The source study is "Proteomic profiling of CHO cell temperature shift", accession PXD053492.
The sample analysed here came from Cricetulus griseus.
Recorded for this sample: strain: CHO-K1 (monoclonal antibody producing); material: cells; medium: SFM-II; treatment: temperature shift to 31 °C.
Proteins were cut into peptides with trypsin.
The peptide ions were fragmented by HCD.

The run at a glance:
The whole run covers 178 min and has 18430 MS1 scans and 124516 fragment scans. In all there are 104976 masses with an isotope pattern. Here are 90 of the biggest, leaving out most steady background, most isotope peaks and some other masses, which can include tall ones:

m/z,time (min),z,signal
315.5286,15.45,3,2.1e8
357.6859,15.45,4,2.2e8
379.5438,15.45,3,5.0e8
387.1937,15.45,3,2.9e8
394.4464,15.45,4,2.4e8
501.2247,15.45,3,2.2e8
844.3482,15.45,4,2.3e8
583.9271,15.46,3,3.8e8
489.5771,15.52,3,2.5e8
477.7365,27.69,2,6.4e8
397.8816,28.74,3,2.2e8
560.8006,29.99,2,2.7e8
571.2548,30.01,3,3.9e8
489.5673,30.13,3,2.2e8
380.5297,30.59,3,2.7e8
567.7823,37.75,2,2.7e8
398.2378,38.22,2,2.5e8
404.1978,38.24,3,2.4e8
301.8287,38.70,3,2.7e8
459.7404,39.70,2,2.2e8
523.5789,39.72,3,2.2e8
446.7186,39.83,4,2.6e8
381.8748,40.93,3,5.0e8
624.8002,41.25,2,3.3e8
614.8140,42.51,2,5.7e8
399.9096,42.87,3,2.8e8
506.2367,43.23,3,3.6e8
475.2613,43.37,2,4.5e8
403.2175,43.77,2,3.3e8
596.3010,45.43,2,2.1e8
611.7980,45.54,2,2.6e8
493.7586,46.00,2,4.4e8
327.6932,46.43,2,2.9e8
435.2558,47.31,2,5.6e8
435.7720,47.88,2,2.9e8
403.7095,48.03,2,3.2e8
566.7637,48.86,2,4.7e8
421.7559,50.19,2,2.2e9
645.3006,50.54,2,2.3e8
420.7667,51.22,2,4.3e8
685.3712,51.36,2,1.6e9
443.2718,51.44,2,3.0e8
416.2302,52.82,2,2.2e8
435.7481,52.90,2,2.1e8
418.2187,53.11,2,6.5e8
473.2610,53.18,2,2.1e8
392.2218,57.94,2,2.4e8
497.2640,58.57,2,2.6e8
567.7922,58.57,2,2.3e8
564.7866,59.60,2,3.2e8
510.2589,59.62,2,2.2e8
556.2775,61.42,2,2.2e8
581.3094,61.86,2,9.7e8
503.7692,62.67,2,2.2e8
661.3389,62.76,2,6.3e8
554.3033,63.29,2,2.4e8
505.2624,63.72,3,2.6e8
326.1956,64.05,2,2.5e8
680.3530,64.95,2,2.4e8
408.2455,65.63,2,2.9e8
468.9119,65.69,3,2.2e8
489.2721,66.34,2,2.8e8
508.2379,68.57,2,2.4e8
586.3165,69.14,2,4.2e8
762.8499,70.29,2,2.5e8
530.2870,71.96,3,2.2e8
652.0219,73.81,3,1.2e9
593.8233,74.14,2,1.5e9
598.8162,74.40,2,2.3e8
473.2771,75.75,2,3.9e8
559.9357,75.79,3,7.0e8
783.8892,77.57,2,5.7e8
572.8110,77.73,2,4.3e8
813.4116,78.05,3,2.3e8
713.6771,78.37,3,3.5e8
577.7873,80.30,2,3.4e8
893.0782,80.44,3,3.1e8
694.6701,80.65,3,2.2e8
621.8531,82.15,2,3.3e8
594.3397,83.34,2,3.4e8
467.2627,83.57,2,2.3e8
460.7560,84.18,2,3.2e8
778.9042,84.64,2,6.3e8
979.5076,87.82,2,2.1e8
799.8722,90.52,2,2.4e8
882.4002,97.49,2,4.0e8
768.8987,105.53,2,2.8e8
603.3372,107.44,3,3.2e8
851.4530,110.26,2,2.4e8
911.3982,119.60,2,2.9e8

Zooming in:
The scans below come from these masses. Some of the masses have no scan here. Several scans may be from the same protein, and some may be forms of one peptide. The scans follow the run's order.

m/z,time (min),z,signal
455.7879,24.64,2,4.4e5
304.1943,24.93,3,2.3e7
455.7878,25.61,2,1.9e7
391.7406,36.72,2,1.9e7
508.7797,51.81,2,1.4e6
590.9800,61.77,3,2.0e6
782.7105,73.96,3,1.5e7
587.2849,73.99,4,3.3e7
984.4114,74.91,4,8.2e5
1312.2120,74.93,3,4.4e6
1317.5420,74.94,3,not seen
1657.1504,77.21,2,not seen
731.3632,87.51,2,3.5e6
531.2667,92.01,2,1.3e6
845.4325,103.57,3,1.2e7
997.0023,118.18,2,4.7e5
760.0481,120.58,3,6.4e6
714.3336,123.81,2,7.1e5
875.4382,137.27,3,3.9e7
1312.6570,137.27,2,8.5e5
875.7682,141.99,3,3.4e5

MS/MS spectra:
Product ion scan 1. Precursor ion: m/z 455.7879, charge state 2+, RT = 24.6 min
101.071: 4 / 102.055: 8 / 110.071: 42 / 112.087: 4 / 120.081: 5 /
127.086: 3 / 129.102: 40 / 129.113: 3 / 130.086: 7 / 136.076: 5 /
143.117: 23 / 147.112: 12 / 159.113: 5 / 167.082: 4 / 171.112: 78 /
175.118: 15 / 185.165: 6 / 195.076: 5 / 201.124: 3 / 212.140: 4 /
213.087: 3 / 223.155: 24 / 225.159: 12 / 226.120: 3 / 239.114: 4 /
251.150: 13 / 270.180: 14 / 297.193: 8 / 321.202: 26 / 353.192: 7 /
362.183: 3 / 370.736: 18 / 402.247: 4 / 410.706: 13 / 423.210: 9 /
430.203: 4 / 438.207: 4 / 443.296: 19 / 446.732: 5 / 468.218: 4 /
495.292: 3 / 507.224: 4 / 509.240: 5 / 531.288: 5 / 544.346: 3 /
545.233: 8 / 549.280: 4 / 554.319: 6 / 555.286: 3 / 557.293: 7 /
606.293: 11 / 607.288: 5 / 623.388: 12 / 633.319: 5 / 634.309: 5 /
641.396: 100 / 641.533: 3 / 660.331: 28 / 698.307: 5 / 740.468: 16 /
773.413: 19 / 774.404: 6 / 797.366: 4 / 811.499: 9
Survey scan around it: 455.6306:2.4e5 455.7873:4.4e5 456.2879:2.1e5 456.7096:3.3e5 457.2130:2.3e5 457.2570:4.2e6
Ion assignments:
147.11,y1
443.30,y4
544.35,y5
641.40,y6
321.20,y6^2+
740.47,y7
370.74,y7^2+
811.50,y8
171.11,b2
270.18,b3
129.10,y1-18
130.09,y1-17
623.39,y6-18
143.12,a2
297.19,int(PAK)
495.29,int(PTPAK)
Best candidate: VAVPTPAKK (prob. 99%)
Protein: Nucleolin (Ncl, A0A8C2QPD9)

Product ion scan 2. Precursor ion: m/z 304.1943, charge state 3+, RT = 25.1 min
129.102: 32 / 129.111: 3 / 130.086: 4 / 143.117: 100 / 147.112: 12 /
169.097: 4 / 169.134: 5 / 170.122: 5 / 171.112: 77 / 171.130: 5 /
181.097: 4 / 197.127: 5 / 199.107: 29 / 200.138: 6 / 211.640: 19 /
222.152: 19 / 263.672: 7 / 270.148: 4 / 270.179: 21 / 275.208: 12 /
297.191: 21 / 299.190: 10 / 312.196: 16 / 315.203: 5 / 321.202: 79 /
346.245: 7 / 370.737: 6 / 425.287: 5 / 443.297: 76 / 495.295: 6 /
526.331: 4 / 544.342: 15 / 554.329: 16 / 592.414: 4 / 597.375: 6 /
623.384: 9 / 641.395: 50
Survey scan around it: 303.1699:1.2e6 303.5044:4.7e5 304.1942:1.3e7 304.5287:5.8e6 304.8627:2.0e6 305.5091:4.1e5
Same neutral mass as scan 1, in a different charge state. The peaks in common include scan 1's b2, b3, y1, y4, y5, y6, y6^2+ and y7^2+.
Ion assignments:
147.11,y1
275.21,y2
346.25,y3
443.30,y4
222.15,y4^2+
544.34,y5
641.40,y6
321.20,y6^2+
370.74,y7^2+
171.11,b2
270.18,b3
129.10,y1-18
130.09,y1-17
425.29,y4-18
526.33,y5-18
263.67,y5-18^2+
623.38,y6-18
312.20,y6-18^2+
143.12,a2
169.10,int(PA)
169.13,int(VP-28)
181.10,int(PT-18)
197.13,int(VP)
199.11,int(PT)
200.14,int(AK)
297.19,int(PAK)
495.30,int(PTPAK)
Best candidate: VAVPTPAKK (prob. 99%)
Protein: Nucleolin (Ncl, A0A8C2QPD9)

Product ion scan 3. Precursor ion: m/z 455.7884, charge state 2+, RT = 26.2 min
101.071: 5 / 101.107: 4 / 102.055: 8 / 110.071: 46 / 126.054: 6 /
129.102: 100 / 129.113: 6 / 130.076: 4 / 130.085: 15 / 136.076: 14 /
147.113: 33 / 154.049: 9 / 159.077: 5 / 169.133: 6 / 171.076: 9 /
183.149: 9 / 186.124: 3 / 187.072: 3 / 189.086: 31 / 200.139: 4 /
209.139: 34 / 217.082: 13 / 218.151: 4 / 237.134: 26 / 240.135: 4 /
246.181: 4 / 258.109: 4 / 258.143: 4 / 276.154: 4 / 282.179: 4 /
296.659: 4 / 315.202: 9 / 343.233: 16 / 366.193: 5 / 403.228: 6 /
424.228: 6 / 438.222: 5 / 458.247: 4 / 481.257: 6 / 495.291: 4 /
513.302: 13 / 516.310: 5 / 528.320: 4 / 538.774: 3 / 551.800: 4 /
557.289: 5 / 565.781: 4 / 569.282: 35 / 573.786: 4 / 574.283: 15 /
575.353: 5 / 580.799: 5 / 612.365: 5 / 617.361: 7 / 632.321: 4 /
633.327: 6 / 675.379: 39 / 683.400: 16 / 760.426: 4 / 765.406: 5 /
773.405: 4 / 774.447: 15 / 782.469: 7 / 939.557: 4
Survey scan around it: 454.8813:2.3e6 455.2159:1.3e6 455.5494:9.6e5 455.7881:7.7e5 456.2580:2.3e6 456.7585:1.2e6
Ion assignments:
147.11,y1
218.15,y2
315.20,y3
513.30,y5
612.37,y6
683.40,y7
782.47,y8
129.10,y1-18
130.09,y1-17
200.14,y2-18
495.29,y5-18
282.18,b3-17
101.11,a1
Best candidate: KVAVPTPAK (prob. 99%)
Protein: Nucleolin (Ncl, A0A8C2QPD9)
Apparently also in the isolation window: HVFGQPVK [z=2] - b2 237.13, y2 246.18, y3 343.23, b5 569.28, y6 675.38, b7 765.41, y7 774.45

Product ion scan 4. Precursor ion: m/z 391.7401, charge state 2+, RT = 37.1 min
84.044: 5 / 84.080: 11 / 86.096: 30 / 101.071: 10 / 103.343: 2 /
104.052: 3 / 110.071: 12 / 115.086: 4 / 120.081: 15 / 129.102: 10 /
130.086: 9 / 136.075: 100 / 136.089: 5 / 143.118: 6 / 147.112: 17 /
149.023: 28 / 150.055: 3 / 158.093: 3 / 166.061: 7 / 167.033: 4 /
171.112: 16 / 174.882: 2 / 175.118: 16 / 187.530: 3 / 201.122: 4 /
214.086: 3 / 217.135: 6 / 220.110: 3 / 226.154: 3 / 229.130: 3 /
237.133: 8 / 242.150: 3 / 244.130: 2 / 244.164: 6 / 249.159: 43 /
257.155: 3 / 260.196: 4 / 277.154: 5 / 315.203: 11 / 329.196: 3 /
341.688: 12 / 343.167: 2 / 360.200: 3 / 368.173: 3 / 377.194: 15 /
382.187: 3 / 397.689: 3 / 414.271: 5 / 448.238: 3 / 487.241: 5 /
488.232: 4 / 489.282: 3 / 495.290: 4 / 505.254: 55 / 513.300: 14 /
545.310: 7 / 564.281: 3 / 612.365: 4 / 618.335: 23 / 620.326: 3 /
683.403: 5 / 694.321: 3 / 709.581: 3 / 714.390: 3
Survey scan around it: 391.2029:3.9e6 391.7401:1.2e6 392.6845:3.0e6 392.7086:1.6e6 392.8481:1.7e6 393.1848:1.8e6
Compared with scan 2, the neutral mass is about 128.10 Da lighter. Recurring here: that scan's b2 and y1. Moved by the same mass, divided by the ion's charge: that scan's y4 to 315.20 (y3 here), y6 to 513.30 (y5 here), y6^2+ to 257.16 (y5^2+ here).
Ion assignments:
147.11,y1
315.20,y3
513.30,y5
257.16,y5^2+
612.37,y6
683.40,y7
171.11,b2
129.10,y1-18
130.09,y1-17
201.12,y2-17
495.29,y5-18
143.12,a2
84.08,immonium K-17
Best candidate: VAVPTPAK (prob. 90%)
Protein: Nucleolin (Ncl, A0A8C2QPD9)

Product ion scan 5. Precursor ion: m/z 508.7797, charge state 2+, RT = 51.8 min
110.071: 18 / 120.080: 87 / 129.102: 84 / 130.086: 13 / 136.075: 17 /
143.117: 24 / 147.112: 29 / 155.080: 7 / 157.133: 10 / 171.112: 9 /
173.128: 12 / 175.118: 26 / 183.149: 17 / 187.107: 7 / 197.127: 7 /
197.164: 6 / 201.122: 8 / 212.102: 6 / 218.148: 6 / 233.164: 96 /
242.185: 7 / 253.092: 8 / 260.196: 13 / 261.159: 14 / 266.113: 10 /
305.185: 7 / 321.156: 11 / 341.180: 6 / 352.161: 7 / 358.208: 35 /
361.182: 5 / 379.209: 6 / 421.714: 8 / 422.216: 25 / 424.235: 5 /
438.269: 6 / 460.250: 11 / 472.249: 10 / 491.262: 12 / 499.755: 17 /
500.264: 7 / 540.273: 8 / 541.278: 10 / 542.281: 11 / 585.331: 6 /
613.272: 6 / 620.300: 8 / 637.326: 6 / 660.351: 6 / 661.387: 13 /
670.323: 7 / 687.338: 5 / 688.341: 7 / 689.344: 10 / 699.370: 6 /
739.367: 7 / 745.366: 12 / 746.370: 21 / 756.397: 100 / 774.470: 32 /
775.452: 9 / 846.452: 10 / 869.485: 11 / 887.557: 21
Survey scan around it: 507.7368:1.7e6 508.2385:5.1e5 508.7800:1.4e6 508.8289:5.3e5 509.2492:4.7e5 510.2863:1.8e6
Ion assignments:
147.11,y1
358.21,y3
472.25,y4
585.33,y5
699.37,y6
869.49,y8
261.16,b2
756.40,b7
129.10,y1-18
130.09,y1-17
341.18,y3-17
739.37,b7-17
233.16,a2
500.26,prec-17^2+
143.12,int(IG-28)
171.11,int(IG)
212.10,int(NP)
120.08,immonium F
Best candidate: FIGNLNPNK (prob. 99%)
Protein: Nucleolin (Ncl, A0A8C2QPD9)

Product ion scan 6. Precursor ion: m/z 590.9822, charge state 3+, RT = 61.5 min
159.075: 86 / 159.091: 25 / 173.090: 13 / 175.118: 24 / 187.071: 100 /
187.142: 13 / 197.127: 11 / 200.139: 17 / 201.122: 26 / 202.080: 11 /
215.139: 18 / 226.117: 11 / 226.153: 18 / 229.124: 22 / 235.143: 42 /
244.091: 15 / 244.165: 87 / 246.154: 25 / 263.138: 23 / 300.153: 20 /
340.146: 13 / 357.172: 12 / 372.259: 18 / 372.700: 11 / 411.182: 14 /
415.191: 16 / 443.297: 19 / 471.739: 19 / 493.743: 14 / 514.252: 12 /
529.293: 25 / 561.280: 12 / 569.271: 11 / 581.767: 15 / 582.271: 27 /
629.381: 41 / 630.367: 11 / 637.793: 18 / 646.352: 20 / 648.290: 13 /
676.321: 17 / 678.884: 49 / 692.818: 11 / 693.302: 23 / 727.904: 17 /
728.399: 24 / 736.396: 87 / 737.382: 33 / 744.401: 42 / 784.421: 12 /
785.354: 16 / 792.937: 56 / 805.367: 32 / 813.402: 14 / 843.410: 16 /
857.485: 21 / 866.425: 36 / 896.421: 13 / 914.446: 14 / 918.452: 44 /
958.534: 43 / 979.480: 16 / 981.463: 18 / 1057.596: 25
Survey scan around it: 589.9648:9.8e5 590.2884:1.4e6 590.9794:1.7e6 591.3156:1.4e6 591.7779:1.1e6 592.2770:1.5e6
Ion assignments:
244.17,y2
372.26,y3
443.30,y4
629.38,y5
744.40,y6
372.70,y6^2+
857.49,y7
958.53,y8
1057.60,y9
678.88,y12^2+
736.40,y13^2+
792.94,y14^2+
187.07,b2
300.15,b3
813.40,b8
914.45,b9
226.15,y2-18
784.42,y14-17^2+
159.08,a2
187.14,int(TL-28)
197.13,int(TL-18)
200.14,int(AK)
201.12,int(VT)
215.14,int(TL)
415.19,int(DGNK)
159.09,immonium W
Best candidate: GEIDGNKVTLDWAKPK (prob. 99%)
Protein: Nucleolin (Ncl, A0A8C2QPD9)

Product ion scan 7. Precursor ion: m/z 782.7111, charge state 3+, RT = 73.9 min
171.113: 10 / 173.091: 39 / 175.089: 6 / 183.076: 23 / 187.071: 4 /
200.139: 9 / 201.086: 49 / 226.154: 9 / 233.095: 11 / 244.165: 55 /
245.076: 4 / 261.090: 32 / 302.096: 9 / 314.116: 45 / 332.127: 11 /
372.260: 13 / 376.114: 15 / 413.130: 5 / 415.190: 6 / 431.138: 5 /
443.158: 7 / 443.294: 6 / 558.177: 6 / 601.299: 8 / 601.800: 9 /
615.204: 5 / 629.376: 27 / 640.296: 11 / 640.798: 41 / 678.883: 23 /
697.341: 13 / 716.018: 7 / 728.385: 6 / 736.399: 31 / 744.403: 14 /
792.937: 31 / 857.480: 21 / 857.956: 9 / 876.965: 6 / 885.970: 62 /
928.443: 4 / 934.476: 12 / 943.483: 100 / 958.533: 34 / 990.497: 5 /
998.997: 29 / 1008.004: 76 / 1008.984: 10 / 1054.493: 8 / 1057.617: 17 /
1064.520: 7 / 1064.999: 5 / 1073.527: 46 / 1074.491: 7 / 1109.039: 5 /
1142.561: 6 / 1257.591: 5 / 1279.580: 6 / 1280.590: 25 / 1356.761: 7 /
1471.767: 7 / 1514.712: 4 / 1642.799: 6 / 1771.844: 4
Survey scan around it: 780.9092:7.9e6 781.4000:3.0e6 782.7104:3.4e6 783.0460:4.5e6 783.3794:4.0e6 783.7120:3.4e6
Compared with scan 6, this peptide measures about 575.19 Da heavier. Recurring here: scan 6's y4, y5, y6, y7, y8, y12^2+, y13^2+ and y14^2+.
Ion assignments:
244.17,y2
372.26,y3
443.29,y4
629.38,y5
744.40,y6
857.48,y7
958.53,y8
1356.76,y12
678.88,y12^2+
736.40,y13^2+
792.94,y14^2+
885.97,y16^2+
943.48,y17^2+
1008.00,y18^2+
1073.53,y19^2+
716.02,y19^3+
1109.04,y20^2+
201.09,b2
332.13,b3
226.15,y2-18
876.97,y16-18^2+
934.48,y17-18^2+
999.00,y18-18^2+
1064.52,y19-18^2+
183.08,b2-18
314.12,b3-18
443.16,b4-18
615.20,b6-18
173.09,a2
187.07,int(GE)
200.14,int(AK)
233.10,int(ME-28)
245.08,int(ED)
261.09,int(ME)
302.10,int(EDG)
376.11,int(MED)
415.19,int(DGNK)
431.14,int(EDGE)
Best candidate: EAMEDGEIDGNKVTLDWAKPK (prob. 99%)
Protein: Nucleolin (Ncl, A0A8C2QPD9)

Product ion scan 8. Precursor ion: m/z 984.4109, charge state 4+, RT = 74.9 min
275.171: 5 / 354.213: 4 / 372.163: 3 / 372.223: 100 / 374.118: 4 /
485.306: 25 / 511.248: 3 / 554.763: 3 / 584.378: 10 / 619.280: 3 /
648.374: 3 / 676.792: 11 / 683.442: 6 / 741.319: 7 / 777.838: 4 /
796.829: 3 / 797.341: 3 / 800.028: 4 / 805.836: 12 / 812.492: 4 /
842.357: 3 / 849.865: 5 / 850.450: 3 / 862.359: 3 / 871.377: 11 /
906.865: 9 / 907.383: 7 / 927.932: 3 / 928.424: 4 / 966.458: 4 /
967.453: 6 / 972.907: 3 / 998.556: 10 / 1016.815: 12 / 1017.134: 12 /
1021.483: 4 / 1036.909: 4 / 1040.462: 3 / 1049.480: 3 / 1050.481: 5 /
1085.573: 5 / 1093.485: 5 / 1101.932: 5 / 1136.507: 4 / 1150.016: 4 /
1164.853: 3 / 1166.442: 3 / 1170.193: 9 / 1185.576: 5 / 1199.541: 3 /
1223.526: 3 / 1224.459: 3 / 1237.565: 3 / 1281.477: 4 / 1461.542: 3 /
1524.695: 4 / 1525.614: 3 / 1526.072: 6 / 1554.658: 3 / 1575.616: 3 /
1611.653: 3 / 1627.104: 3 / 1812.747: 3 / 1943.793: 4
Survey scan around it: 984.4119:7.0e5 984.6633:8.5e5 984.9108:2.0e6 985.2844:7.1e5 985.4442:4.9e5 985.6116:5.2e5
Ion assignments:
275.17,y2
372.22,y3
485.31,y4
584.38,y5
683.44,y6
812.49,y7
998.56,y9
1085.57,y10
850.45,b8
554.76,b10^2+
1554.66,b14
777.84,b14^2+
842.36,b15^2+
1812.75,b16
906.87,b16^2+
1943.79,b17
354.21,y3-18
374.12,int(EED)
648.37,int(PPPKEV)
Best candidate: MAPPPKEVEEDSEDEEMSEDEEDDSSGEEVVIPQK (prob. 90%)
Protein: Nucleolin (Ncl, A0A8C2QPD9)

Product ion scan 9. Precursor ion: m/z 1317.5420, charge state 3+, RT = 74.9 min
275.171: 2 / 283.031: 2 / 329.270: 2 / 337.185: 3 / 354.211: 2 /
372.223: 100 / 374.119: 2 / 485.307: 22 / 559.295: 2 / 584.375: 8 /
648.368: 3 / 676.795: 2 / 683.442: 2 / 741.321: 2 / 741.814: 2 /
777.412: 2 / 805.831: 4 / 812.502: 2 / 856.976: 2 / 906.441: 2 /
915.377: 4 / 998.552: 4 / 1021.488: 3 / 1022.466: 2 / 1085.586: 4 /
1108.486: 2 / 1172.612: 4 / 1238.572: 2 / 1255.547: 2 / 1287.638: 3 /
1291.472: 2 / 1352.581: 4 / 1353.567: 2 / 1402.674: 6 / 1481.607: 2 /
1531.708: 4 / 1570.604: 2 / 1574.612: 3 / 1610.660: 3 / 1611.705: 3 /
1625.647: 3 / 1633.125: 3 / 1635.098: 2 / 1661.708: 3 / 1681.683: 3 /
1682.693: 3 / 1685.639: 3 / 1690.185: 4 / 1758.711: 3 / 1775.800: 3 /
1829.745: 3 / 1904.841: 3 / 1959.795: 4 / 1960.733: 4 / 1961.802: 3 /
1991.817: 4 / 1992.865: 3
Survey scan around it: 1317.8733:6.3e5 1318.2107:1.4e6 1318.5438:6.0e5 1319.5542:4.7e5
Against scan 8, this peptide measures about 15.99 Da heavier. Shared peaks include that scan's y2, y3, y4, y5, y6, y9 and y10. Shifted by that mass: that scan's b17 to 1959.80.
Ion assignments:
275.17,y2
372.22,y3
485.31,y4
584.38,y5
683.44,y6
998.55,y9
1085.59,y10
1172.61,y11
1287.64,y12
1402.67,y13
1531.71,y14
1775.80,y16
1904.84,y17
1959.80,b17
354.21,y3-18
1681.68,b15-18
1682.69,b15-17
1829.75,b33-18^2+
374.12,int(EED)
648.37,int(PPPKEV)
Best candidate: M[Oxidation]APPPKEVEEDSEDEEMSEDEEDDSSGEEVVIPQK (prob. 60%); else MAPPPKEVEEDSEDEEM[Oxidation]SEDEEDDSSGEEVVIPQK (prob. 30%)
Too few site-determining ions to place the modification firmly.
Protein: Nucleolin (Ncl, A0A8C2QPD9)

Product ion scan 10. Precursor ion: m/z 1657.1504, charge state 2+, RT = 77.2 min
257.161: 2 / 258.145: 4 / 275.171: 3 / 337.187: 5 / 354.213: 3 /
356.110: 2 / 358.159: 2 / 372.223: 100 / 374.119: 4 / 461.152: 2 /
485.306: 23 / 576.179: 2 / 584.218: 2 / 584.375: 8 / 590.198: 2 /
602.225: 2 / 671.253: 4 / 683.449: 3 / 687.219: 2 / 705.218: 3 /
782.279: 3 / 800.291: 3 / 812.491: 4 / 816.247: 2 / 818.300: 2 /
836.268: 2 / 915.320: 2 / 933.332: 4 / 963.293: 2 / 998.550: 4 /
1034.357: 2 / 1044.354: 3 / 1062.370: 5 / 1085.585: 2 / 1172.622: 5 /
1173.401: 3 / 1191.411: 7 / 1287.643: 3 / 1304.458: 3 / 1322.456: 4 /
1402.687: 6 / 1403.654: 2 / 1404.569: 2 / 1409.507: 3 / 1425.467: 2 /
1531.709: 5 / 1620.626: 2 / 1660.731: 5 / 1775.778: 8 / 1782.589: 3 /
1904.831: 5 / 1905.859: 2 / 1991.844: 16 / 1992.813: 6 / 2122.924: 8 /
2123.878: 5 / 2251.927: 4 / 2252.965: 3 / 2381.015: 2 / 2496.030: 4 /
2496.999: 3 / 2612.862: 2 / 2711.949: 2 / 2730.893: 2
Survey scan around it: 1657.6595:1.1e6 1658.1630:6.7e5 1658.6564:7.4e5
Relative to scan 8, this peptide measures about 621.33 Da lighter. Recurring here: scan 8's y2, y3, y4, y5, y6, y7, y9 and y10. Moved by the same mass: scan 8's b14 to 933.33 (b8 here), b16 to 1191.41 (b10 here), b17 to 1322.46 (b11 here).
Ion assignments:
275.17,y2
372.22,y3
485.31,y4
584.38,y5
683.45,y6
812.49,y7
998.55,y9
1085.59,y10
1172.62,y11
1287.64,y12
1402.69,y13
1531.71,y14
1660.73,y15
1775.78,y16
1904.83,y17
1991.84,y18
2122.92,y19
2251.93,y20
2381.02,y21
2496.03,y22
358.16,b3
602.23,b5
818.30,b7
933.33,b8
1062.37,b9
1191.41,b10
1322.46,b11
1409.51,b12
1782.59,b15
257.16,y2-18
258.15,y2-17
354.21,y3-18
584.22,b5-18
671.25,b6-18
800.29,b7-18
915.32,b8-18
1044.35,b9-18
1173.40,b10-18
1304.46,b11-18
2612.86,b23-18
2711.95,b24-18
356.11,int(EED-18)
374.12,int(EED)
461.15,int(EEDS)
Best candidate: EVEEDSEDEEMSEDEEDDSSGEEVVIPQK (prob. 99%)
Protein: Nucleolin (Ncl, A0A8C2QPD9)

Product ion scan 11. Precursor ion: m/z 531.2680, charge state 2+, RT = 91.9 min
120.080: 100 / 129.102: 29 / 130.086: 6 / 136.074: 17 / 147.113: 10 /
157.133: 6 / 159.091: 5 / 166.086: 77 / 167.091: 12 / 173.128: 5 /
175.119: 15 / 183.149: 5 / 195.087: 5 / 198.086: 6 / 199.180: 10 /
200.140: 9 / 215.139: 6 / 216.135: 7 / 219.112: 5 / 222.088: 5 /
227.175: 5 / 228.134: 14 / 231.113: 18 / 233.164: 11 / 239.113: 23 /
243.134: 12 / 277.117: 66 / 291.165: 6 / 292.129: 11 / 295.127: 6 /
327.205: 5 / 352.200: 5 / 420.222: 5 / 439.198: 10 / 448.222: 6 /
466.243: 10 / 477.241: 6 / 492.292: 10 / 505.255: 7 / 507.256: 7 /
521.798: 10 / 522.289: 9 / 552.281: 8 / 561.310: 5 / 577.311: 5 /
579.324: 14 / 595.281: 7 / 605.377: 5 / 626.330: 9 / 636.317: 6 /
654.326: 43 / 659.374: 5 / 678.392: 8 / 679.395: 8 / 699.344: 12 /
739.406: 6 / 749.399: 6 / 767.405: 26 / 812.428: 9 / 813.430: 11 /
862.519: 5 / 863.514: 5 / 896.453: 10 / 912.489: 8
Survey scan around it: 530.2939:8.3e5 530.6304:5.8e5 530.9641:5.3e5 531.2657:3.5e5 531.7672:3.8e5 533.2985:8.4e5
Ion assignments:
166.09,y1
295.13,y2
626.33,y5
216.14,b2
507.26,b5
654.33,b6
767.41,b7
896.45,b8
277.12,y2-18
636.32,b6-18
749.40,b7-18
215.14,int(IE-28)
219.11,int(AF)
243.13,int(IE)
292.13,int(GYA)
420.22,int(KGYA)
439.20,int(GYAF)
120.08,immonium F
136.07,immonium Y
167.09,y1 13C
Best candidate: SKGYAFIEF (prob. 99%)
Protein: Nucleolin (Ncl, A0A8C2QPD9)

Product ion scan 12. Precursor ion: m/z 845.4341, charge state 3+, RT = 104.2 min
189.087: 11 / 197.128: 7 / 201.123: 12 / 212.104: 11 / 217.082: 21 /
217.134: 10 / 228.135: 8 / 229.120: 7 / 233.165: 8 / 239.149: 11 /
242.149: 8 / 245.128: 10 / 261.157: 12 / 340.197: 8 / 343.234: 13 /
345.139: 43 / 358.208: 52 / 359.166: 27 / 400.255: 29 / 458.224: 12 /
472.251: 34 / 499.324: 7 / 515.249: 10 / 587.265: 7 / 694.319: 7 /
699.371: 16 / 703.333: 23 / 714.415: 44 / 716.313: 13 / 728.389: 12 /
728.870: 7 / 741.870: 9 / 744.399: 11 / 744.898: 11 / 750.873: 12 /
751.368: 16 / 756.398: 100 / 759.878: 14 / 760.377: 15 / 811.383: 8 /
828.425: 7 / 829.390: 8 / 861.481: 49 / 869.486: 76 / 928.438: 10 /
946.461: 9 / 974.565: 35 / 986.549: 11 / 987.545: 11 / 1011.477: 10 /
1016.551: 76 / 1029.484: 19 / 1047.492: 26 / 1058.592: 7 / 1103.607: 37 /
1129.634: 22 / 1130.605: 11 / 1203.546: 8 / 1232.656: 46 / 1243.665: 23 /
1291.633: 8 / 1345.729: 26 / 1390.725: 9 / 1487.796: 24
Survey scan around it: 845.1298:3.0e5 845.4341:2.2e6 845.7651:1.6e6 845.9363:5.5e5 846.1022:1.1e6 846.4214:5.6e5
Against scan 5, this peptide measures about 1517.74 Da heavier. Recurring here: scan 5's y3, y4, y6 and y8.
Ion assignments:
261.16,y2
358.21,y3
472.25,y4
699.37,y6
756.40,y7
869.49,y8
1016.55,y9
1129.63,y10
1243.67,y11
1390.73,y12
1487.80,y13
744.40,y13^2+
946.46,b9
1047.49,b10
1291.63,b12
703.33,b13^2+
759.88,b14^2+
340.20,y3-18
239.15,b2-18
928.44,b9-18
1029.48,b10-18
515.25,b10-18^2+
694.32,b13-18^2+
750.87,b14-18^2+
751.37,b14-17^2+
189.09,int(ST)
201.12,int(VE-28)
212.10,int(NP)
217.13,int(PF-28)
228.14,int(NL)
229.12,int(VE)
245.13,int(PF)
744.90,y13^2+ 13C
760.38,b14^2+ 13C
Best candidate: QKVEGSESTTPFNLFIGNLNPNK (prob. 99%)
Protein: Nucleolin (Ncl, A0A8C2QPD9)
Apparently also in the isolation window: SEQLEELFSQVGPVK [z=2] - b2 217.08, y3 343.23, b3 345.14, y4 400.26, b4 458.22, y5 499.32, b5 587.27, y7 714.42, b6 716.31, b7 829.39, y8 861.48, y9 974.57, y10 1103.61, y11 1232.66, y12 1345.73

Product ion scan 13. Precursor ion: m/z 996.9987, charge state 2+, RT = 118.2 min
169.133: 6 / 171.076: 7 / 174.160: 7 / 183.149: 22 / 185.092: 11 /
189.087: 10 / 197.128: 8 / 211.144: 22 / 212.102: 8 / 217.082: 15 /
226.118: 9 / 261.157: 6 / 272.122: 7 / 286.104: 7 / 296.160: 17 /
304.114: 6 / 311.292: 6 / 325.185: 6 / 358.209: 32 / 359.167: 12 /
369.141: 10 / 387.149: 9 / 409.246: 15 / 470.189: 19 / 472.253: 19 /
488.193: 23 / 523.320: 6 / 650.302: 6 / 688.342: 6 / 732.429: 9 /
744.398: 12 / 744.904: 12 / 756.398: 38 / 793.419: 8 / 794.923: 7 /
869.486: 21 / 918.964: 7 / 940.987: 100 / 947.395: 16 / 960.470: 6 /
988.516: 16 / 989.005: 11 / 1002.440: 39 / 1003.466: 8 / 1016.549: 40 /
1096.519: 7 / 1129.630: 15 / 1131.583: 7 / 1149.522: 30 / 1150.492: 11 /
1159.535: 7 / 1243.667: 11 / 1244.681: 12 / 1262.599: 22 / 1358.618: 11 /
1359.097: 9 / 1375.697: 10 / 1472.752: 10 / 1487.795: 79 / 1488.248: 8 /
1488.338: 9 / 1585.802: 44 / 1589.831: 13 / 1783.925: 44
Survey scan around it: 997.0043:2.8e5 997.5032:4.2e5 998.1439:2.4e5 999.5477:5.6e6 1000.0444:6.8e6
Compared with scan 12, this peptide measures about 541.30 Da lighter. The peaks in common include that scan's y4, y7, y8, y9, y10, y11, y13 and y13^2+.
Ion assignments:
261.16,y2
358.21,y3
472.25,y4
756.40,y7
869.49,y8
1016.55,y9
1129.63,y10
1243.67,y11
1487.80,y13
744.40,y13^2+
794.92,y14^2+
217.08,b2
304.11,b3
286.10,b3-18
387.15,b4-18
488.19,b5-18
189.09,a2
325.19,int(LNP)
744.90,y13^2+ 13C
1244.68,y11 13C
Best candidate: SESTTPFNLFIGNLNPNK (prob. 99%)
Protein: Nucleolin (Ncl, A0A8C2QPD9)

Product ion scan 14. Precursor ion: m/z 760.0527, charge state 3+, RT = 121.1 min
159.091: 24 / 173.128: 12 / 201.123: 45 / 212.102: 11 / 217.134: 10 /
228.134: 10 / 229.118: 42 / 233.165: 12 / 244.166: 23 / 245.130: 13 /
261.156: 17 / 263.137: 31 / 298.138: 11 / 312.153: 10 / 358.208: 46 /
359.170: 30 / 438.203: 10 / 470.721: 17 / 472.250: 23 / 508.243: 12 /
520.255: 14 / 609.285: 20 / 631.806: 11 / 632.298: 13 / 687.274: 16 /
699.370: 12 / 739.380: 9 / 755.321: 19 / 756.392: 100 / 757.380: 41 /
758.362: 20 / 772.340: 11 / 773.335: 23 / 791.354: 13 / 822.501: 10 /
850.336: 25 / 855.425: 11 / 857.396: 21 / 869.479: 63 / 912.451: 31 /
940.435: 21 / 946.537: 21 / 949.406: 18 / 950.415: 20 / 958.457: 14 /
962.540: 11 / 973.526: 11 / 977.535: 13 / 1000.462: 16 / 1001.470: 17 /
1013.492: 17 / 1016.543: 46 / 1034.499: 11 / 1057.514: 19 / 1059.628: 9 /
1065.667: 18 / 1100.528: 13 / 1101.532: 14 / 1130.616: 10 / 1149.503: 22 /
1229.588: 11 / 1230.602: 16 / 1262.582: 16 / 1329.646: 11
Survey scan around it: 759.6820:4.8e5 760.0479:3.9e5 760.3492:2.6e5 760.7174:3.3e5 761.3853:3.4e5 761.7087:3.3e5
Relative to scan 12, the neutral mass is about 256.14 Da lighter. Recurring here: scan 12's y2, y3, y4, y6, y7, y8 and y9. Shifted by that mass: that scan's b10 to 791.35 (b8 here).
Ion assignments:
261.16,y2
358.21,y3
472.25,y4
699.37,y6
756.39,y7
869.48,y8
1016.54,y9
229.12,b2
791.35,b8
1149.50,b11
1262.58,b12
739.38,y7-17
773.34,b8-18
201.12,a2
359.17,int(PFN)
Best candidate: VEGSESTTPFNLFIGNLNPNK (prob. 90%)
Protein: Nucleolin (Ncl, A0A8C2QPD9)

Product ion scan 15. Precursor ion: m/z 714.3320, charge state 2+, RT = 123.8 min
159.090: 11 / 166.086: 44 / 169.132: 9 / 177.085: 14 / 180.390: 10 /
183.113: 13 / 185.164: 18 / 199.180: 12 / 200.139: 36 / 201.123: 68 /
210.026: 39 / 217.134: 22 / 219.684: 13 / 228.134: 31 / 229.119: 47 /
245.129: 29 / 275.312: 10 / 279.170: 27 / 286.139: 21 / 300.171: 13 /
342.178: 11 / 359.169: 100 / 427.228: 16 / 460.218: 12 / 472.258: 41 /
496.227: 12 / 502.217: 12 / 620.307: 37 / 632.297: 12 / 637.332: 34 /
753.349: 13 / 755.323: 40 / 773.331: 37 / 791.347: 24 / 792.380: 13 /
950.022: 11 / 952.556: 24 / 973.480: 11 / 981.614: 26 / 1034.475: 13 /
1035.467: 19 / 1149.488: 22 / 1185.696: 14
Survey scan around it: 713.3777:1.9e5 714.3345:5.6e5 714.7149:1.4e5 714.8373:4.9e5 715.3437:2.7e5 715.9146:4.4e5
Against scan 14, this peptide measures about 850.49 Da lighter. The peaks in common include that scan's b2, b8 and b11.
Ion assignments:
166.09,y1
279.17,y2
637.33,y5
229.12,b2
286.14,b3
502.22,b5
791.35,b8
1035.47,b10
1149.49,b11
620.31,y5-17
773.33,b8-18
201.12,a2
359.17,int(PFN)
460.22,int(TPFN)
472.26,int(PFNL)
Best candidate: VEGSESTTPFNLF (prob. 99%)
Protein: Nucleolin (Ncl, A0A8C2QPD9)

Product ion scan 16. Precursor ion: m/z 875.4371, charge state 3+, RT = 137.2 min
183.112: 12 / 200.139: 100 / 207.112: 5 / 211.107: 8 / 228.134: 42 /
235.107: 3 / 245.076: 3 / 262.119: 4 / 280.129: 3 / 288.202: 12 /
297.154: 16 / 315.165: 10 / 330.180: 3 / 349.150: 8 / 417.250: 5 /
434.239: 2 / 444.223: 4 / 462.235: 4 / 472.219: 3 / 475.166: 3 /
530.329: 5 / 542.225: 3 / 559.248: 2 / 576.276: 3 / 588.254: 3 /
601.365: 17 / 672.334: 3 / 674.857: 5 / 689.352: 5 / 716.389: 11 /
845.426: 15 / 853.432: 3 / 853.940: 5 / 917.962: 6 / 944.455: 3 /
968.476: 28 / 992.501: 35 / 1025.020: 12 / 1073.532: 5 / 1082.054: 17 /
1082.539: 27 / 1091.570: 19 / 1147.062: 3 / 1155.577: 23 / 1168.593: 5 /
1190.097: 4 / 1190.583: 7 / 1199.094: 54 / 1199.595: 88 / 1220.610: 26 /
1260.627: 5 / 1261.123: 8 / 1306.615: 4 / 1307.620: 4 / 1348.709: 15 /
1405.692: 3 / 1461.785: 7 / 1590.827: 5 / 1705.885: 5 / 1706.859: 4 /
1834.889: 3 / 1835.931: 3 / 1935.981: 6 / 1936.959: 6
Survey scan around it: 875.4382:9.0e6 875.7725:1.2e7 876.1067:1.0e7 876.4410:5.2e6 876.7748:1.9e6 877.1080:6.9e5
Ion assignments:
288.20,y2
417.25,y3
530.33,y4
601.37,y5
716.39,y6
845.43,y7
992.50,y8
1091.57,y9
1220.61,y10
1348.71,y11
674.86,y11^2+
1461.79,y12
1590.83,y13
853.43,y14^2+
1834.89,y15
917.96,y15^2+
968.48,y16^2+
1025.02,y17^2+
1082.05,y18^2+
1155.58,y19^2+
1199.09,y20^2+
228.13,b2
315.17,b3
462.24,b4
576.28,b5
689.35,b6
1073.53,y18-17^2+
1147.06,y19-17^2+
1190.10,y20-18^2+
1190.58,y20-17^2+
211.11,b2-17
297.15,b3-18
444.22,b4-18
559.25,b5-17
672.33,b6-17
200.14,a2
434.24,a4
207.11,int(SF-28)
235.11,int(SF)
245.08,int(ED)
262.12,int(FN)
349.15,int(SFN)
475.17,int(TEDE)
853.94,y14^2+ 13C
1199.60,y20^2+ 13C
Best candidate: NLSFNITEDELKEVFEDALEIR (prob. 99%)
Protein: Nucleolin (Ncl, A0A8C2QPD9)

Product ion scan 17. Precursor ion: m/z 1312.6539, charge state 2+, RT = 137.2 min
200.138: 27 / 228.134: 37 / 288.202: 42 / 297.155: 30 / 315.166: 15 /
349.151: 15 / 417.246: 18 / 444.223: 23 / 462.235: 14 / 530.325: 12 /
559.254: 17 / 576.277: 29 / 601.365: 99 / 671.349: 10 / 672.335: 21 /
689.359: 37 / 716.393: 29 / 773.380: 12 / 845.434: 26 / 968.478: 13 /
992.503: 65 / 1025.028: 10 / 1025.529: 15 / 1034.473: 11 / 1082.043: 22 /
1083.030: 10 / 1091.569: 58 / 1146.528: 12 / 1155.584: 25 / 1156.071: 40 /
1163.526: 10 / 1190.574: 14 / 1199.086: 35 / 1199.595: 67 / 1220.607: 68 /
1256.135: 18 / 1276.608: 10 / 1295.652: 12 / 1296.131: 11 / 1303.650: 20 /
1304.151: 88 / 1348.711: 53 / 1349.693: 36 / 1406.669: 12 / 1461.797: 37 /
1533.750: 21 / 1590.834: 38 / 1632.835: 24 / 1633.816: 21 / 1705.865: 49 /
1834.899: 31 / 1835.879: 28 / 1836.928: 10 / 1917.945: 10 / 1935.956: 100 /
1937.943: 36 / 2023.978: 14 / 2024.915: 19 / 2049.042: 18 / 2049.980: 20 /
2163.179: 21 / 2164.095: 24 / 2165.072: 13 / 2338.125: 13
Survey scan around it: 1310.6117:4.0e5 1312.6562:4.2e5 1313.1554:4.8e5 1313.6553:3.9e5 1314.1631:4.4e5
The same neutral mass as scan 16, at another charge and at about the same time. Recurring here: scan 16's y12, y13, y15, y16^2+, y17^2+, y18^2+, y19^2+ and y20^2+.
Ion assignments:
288.20,y2
417.25,y3
530.33,y4
601.37,y5
716.39,y6
845.43,y7
992.50,y8
1091.57,y9
1220.61,y10
1348.71,y11
1461.80,y12
1590.83,y13
1705.87,y14
1834.90,y15
1935.96,y16
968.48,y16^2+
2049.04,y17
1025.03,y17^2+
1082.04,y18^2+
1155.58,y19^2+
1199.09,y20^2+
228.13,b2
315.17,b3
462.24,b4
576.28,b5
689.36,b6
1034.47,b9
1163.53,b10
1276.61,b11
1533.75,b13
1632.84,b14
2023.98,b17
1917.95,y16-18
1190.57,y20-17^2+
297.16,b3-18
444.22,b4-18
559.25,b5-17
671.35,b6-18
672.34,b6-17
773.38,b7-17
200.14,a2
1303.65,prec-18^2+
1304.15,prec-17^2+
349.15,int(SFN)
1025.53,y17^2+ 13C
1199.60,y20^2+ 13C
Best candidate: NLSFNITEDELKEVFEDALEIR (prob. 99%)
Protein: Nucleolin (Ncl, A0A8C2QPD9)

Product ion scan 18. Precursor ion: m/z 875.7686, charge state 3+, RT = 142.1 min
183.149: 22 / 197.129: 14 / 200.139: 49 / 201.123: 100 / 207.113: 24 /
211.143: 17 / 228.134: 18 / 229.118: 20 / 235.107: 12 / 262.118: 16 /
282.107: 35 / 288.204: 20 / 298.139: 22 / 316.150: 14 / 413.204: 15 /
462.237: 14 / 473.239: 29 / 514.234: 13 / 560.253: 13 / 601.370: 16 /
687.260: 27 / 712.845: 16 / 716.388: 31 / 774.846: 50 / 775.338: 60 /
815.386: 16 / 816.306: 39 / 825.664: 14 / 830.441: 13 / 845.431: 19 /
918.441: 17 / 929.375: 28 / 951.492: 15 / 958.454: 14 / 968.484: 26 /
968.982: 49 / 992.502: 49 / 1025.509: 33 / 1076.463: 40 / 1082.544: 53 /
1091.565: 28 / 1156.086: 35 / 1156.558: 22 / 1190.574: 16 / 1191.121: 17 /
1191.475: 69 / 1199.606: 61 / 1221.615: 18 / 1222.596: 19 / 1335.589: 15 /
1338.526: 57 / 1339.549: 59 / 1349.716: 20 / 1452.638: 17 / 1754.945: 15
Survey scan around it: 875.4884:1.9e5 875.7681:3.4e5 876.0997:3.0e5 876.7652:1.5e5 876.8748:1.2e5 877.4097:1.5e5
Ion assignments: none made
Best candidate: no peptide assigned

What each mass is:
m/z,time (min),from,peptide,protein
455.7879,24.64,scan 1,VAVPTPAKK,Ncl
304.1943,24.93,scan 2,VAVPTPAKK,Ncl
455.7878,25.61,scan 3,KVAVPTPAK,Ncl
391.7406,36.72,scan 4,VAVPTPAK,Ncl
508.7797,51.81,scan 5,FIGNLNPNK,Ncl
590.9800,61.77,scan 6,GEIDGNKVTLDWAKPK,Ncl
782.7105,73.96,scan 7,EAMEDGEIDGNKVTLDWAKPK,Ncl
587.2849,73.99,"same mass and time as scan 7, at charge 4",EAMEDGEIDGNKVTLDWAKPK,Ncl
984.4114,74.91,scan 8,MAPPPKEVEEDSEDEEMSEDEEDDSSGEEVVIPQK,Ncl
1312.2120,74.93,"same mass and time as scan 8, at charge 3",MAPPPKEVEEDSEDEEMSEDEEDDSSGEEVVIPQK,Ncl
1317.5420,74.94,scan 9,M[Oxidation]APPPKEVEEDSEDEEMSEDEEDDSSGEEVVIPQK (site uncertain),Ncl
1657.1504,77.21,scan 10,EVEEDSEDEEMSEDEEDDSSGEEVVIPQK,Ncl
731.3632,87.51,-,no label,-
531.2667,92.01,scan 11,SKGYAFIEF,Ncl
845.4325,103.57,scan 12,QKVEGSESTTPFNLFIGNLNPNK,Ncl
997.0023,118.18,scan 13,SESTTPFNLFIGNLNPNK,Ncl
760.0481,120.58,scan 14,VEGSESTTPFNLFIGNLNPNK,Ncl
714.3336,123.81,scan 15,VEGSESTTPFNLF,Ncl
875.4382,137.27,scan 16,NLSFNITEDELKEVFEDALEIR,Ncl
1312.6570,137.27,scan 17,NLSFNITEDELKEVFEDALEIR,Ncl
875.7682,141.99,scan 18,no label,-

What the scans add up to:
- Scans 1, 2, 3, 4, 5, 6, 7, 8, 9, 10, 11, 12, 13, 14, 15, 16 and 17: 14 peptides of Nucleolin (Ncl, A0A8C2QPD9). These scans cover residues 17-51, 71-80, 298-320, 401-422, 523-531 and 629-649 of its 715 residues.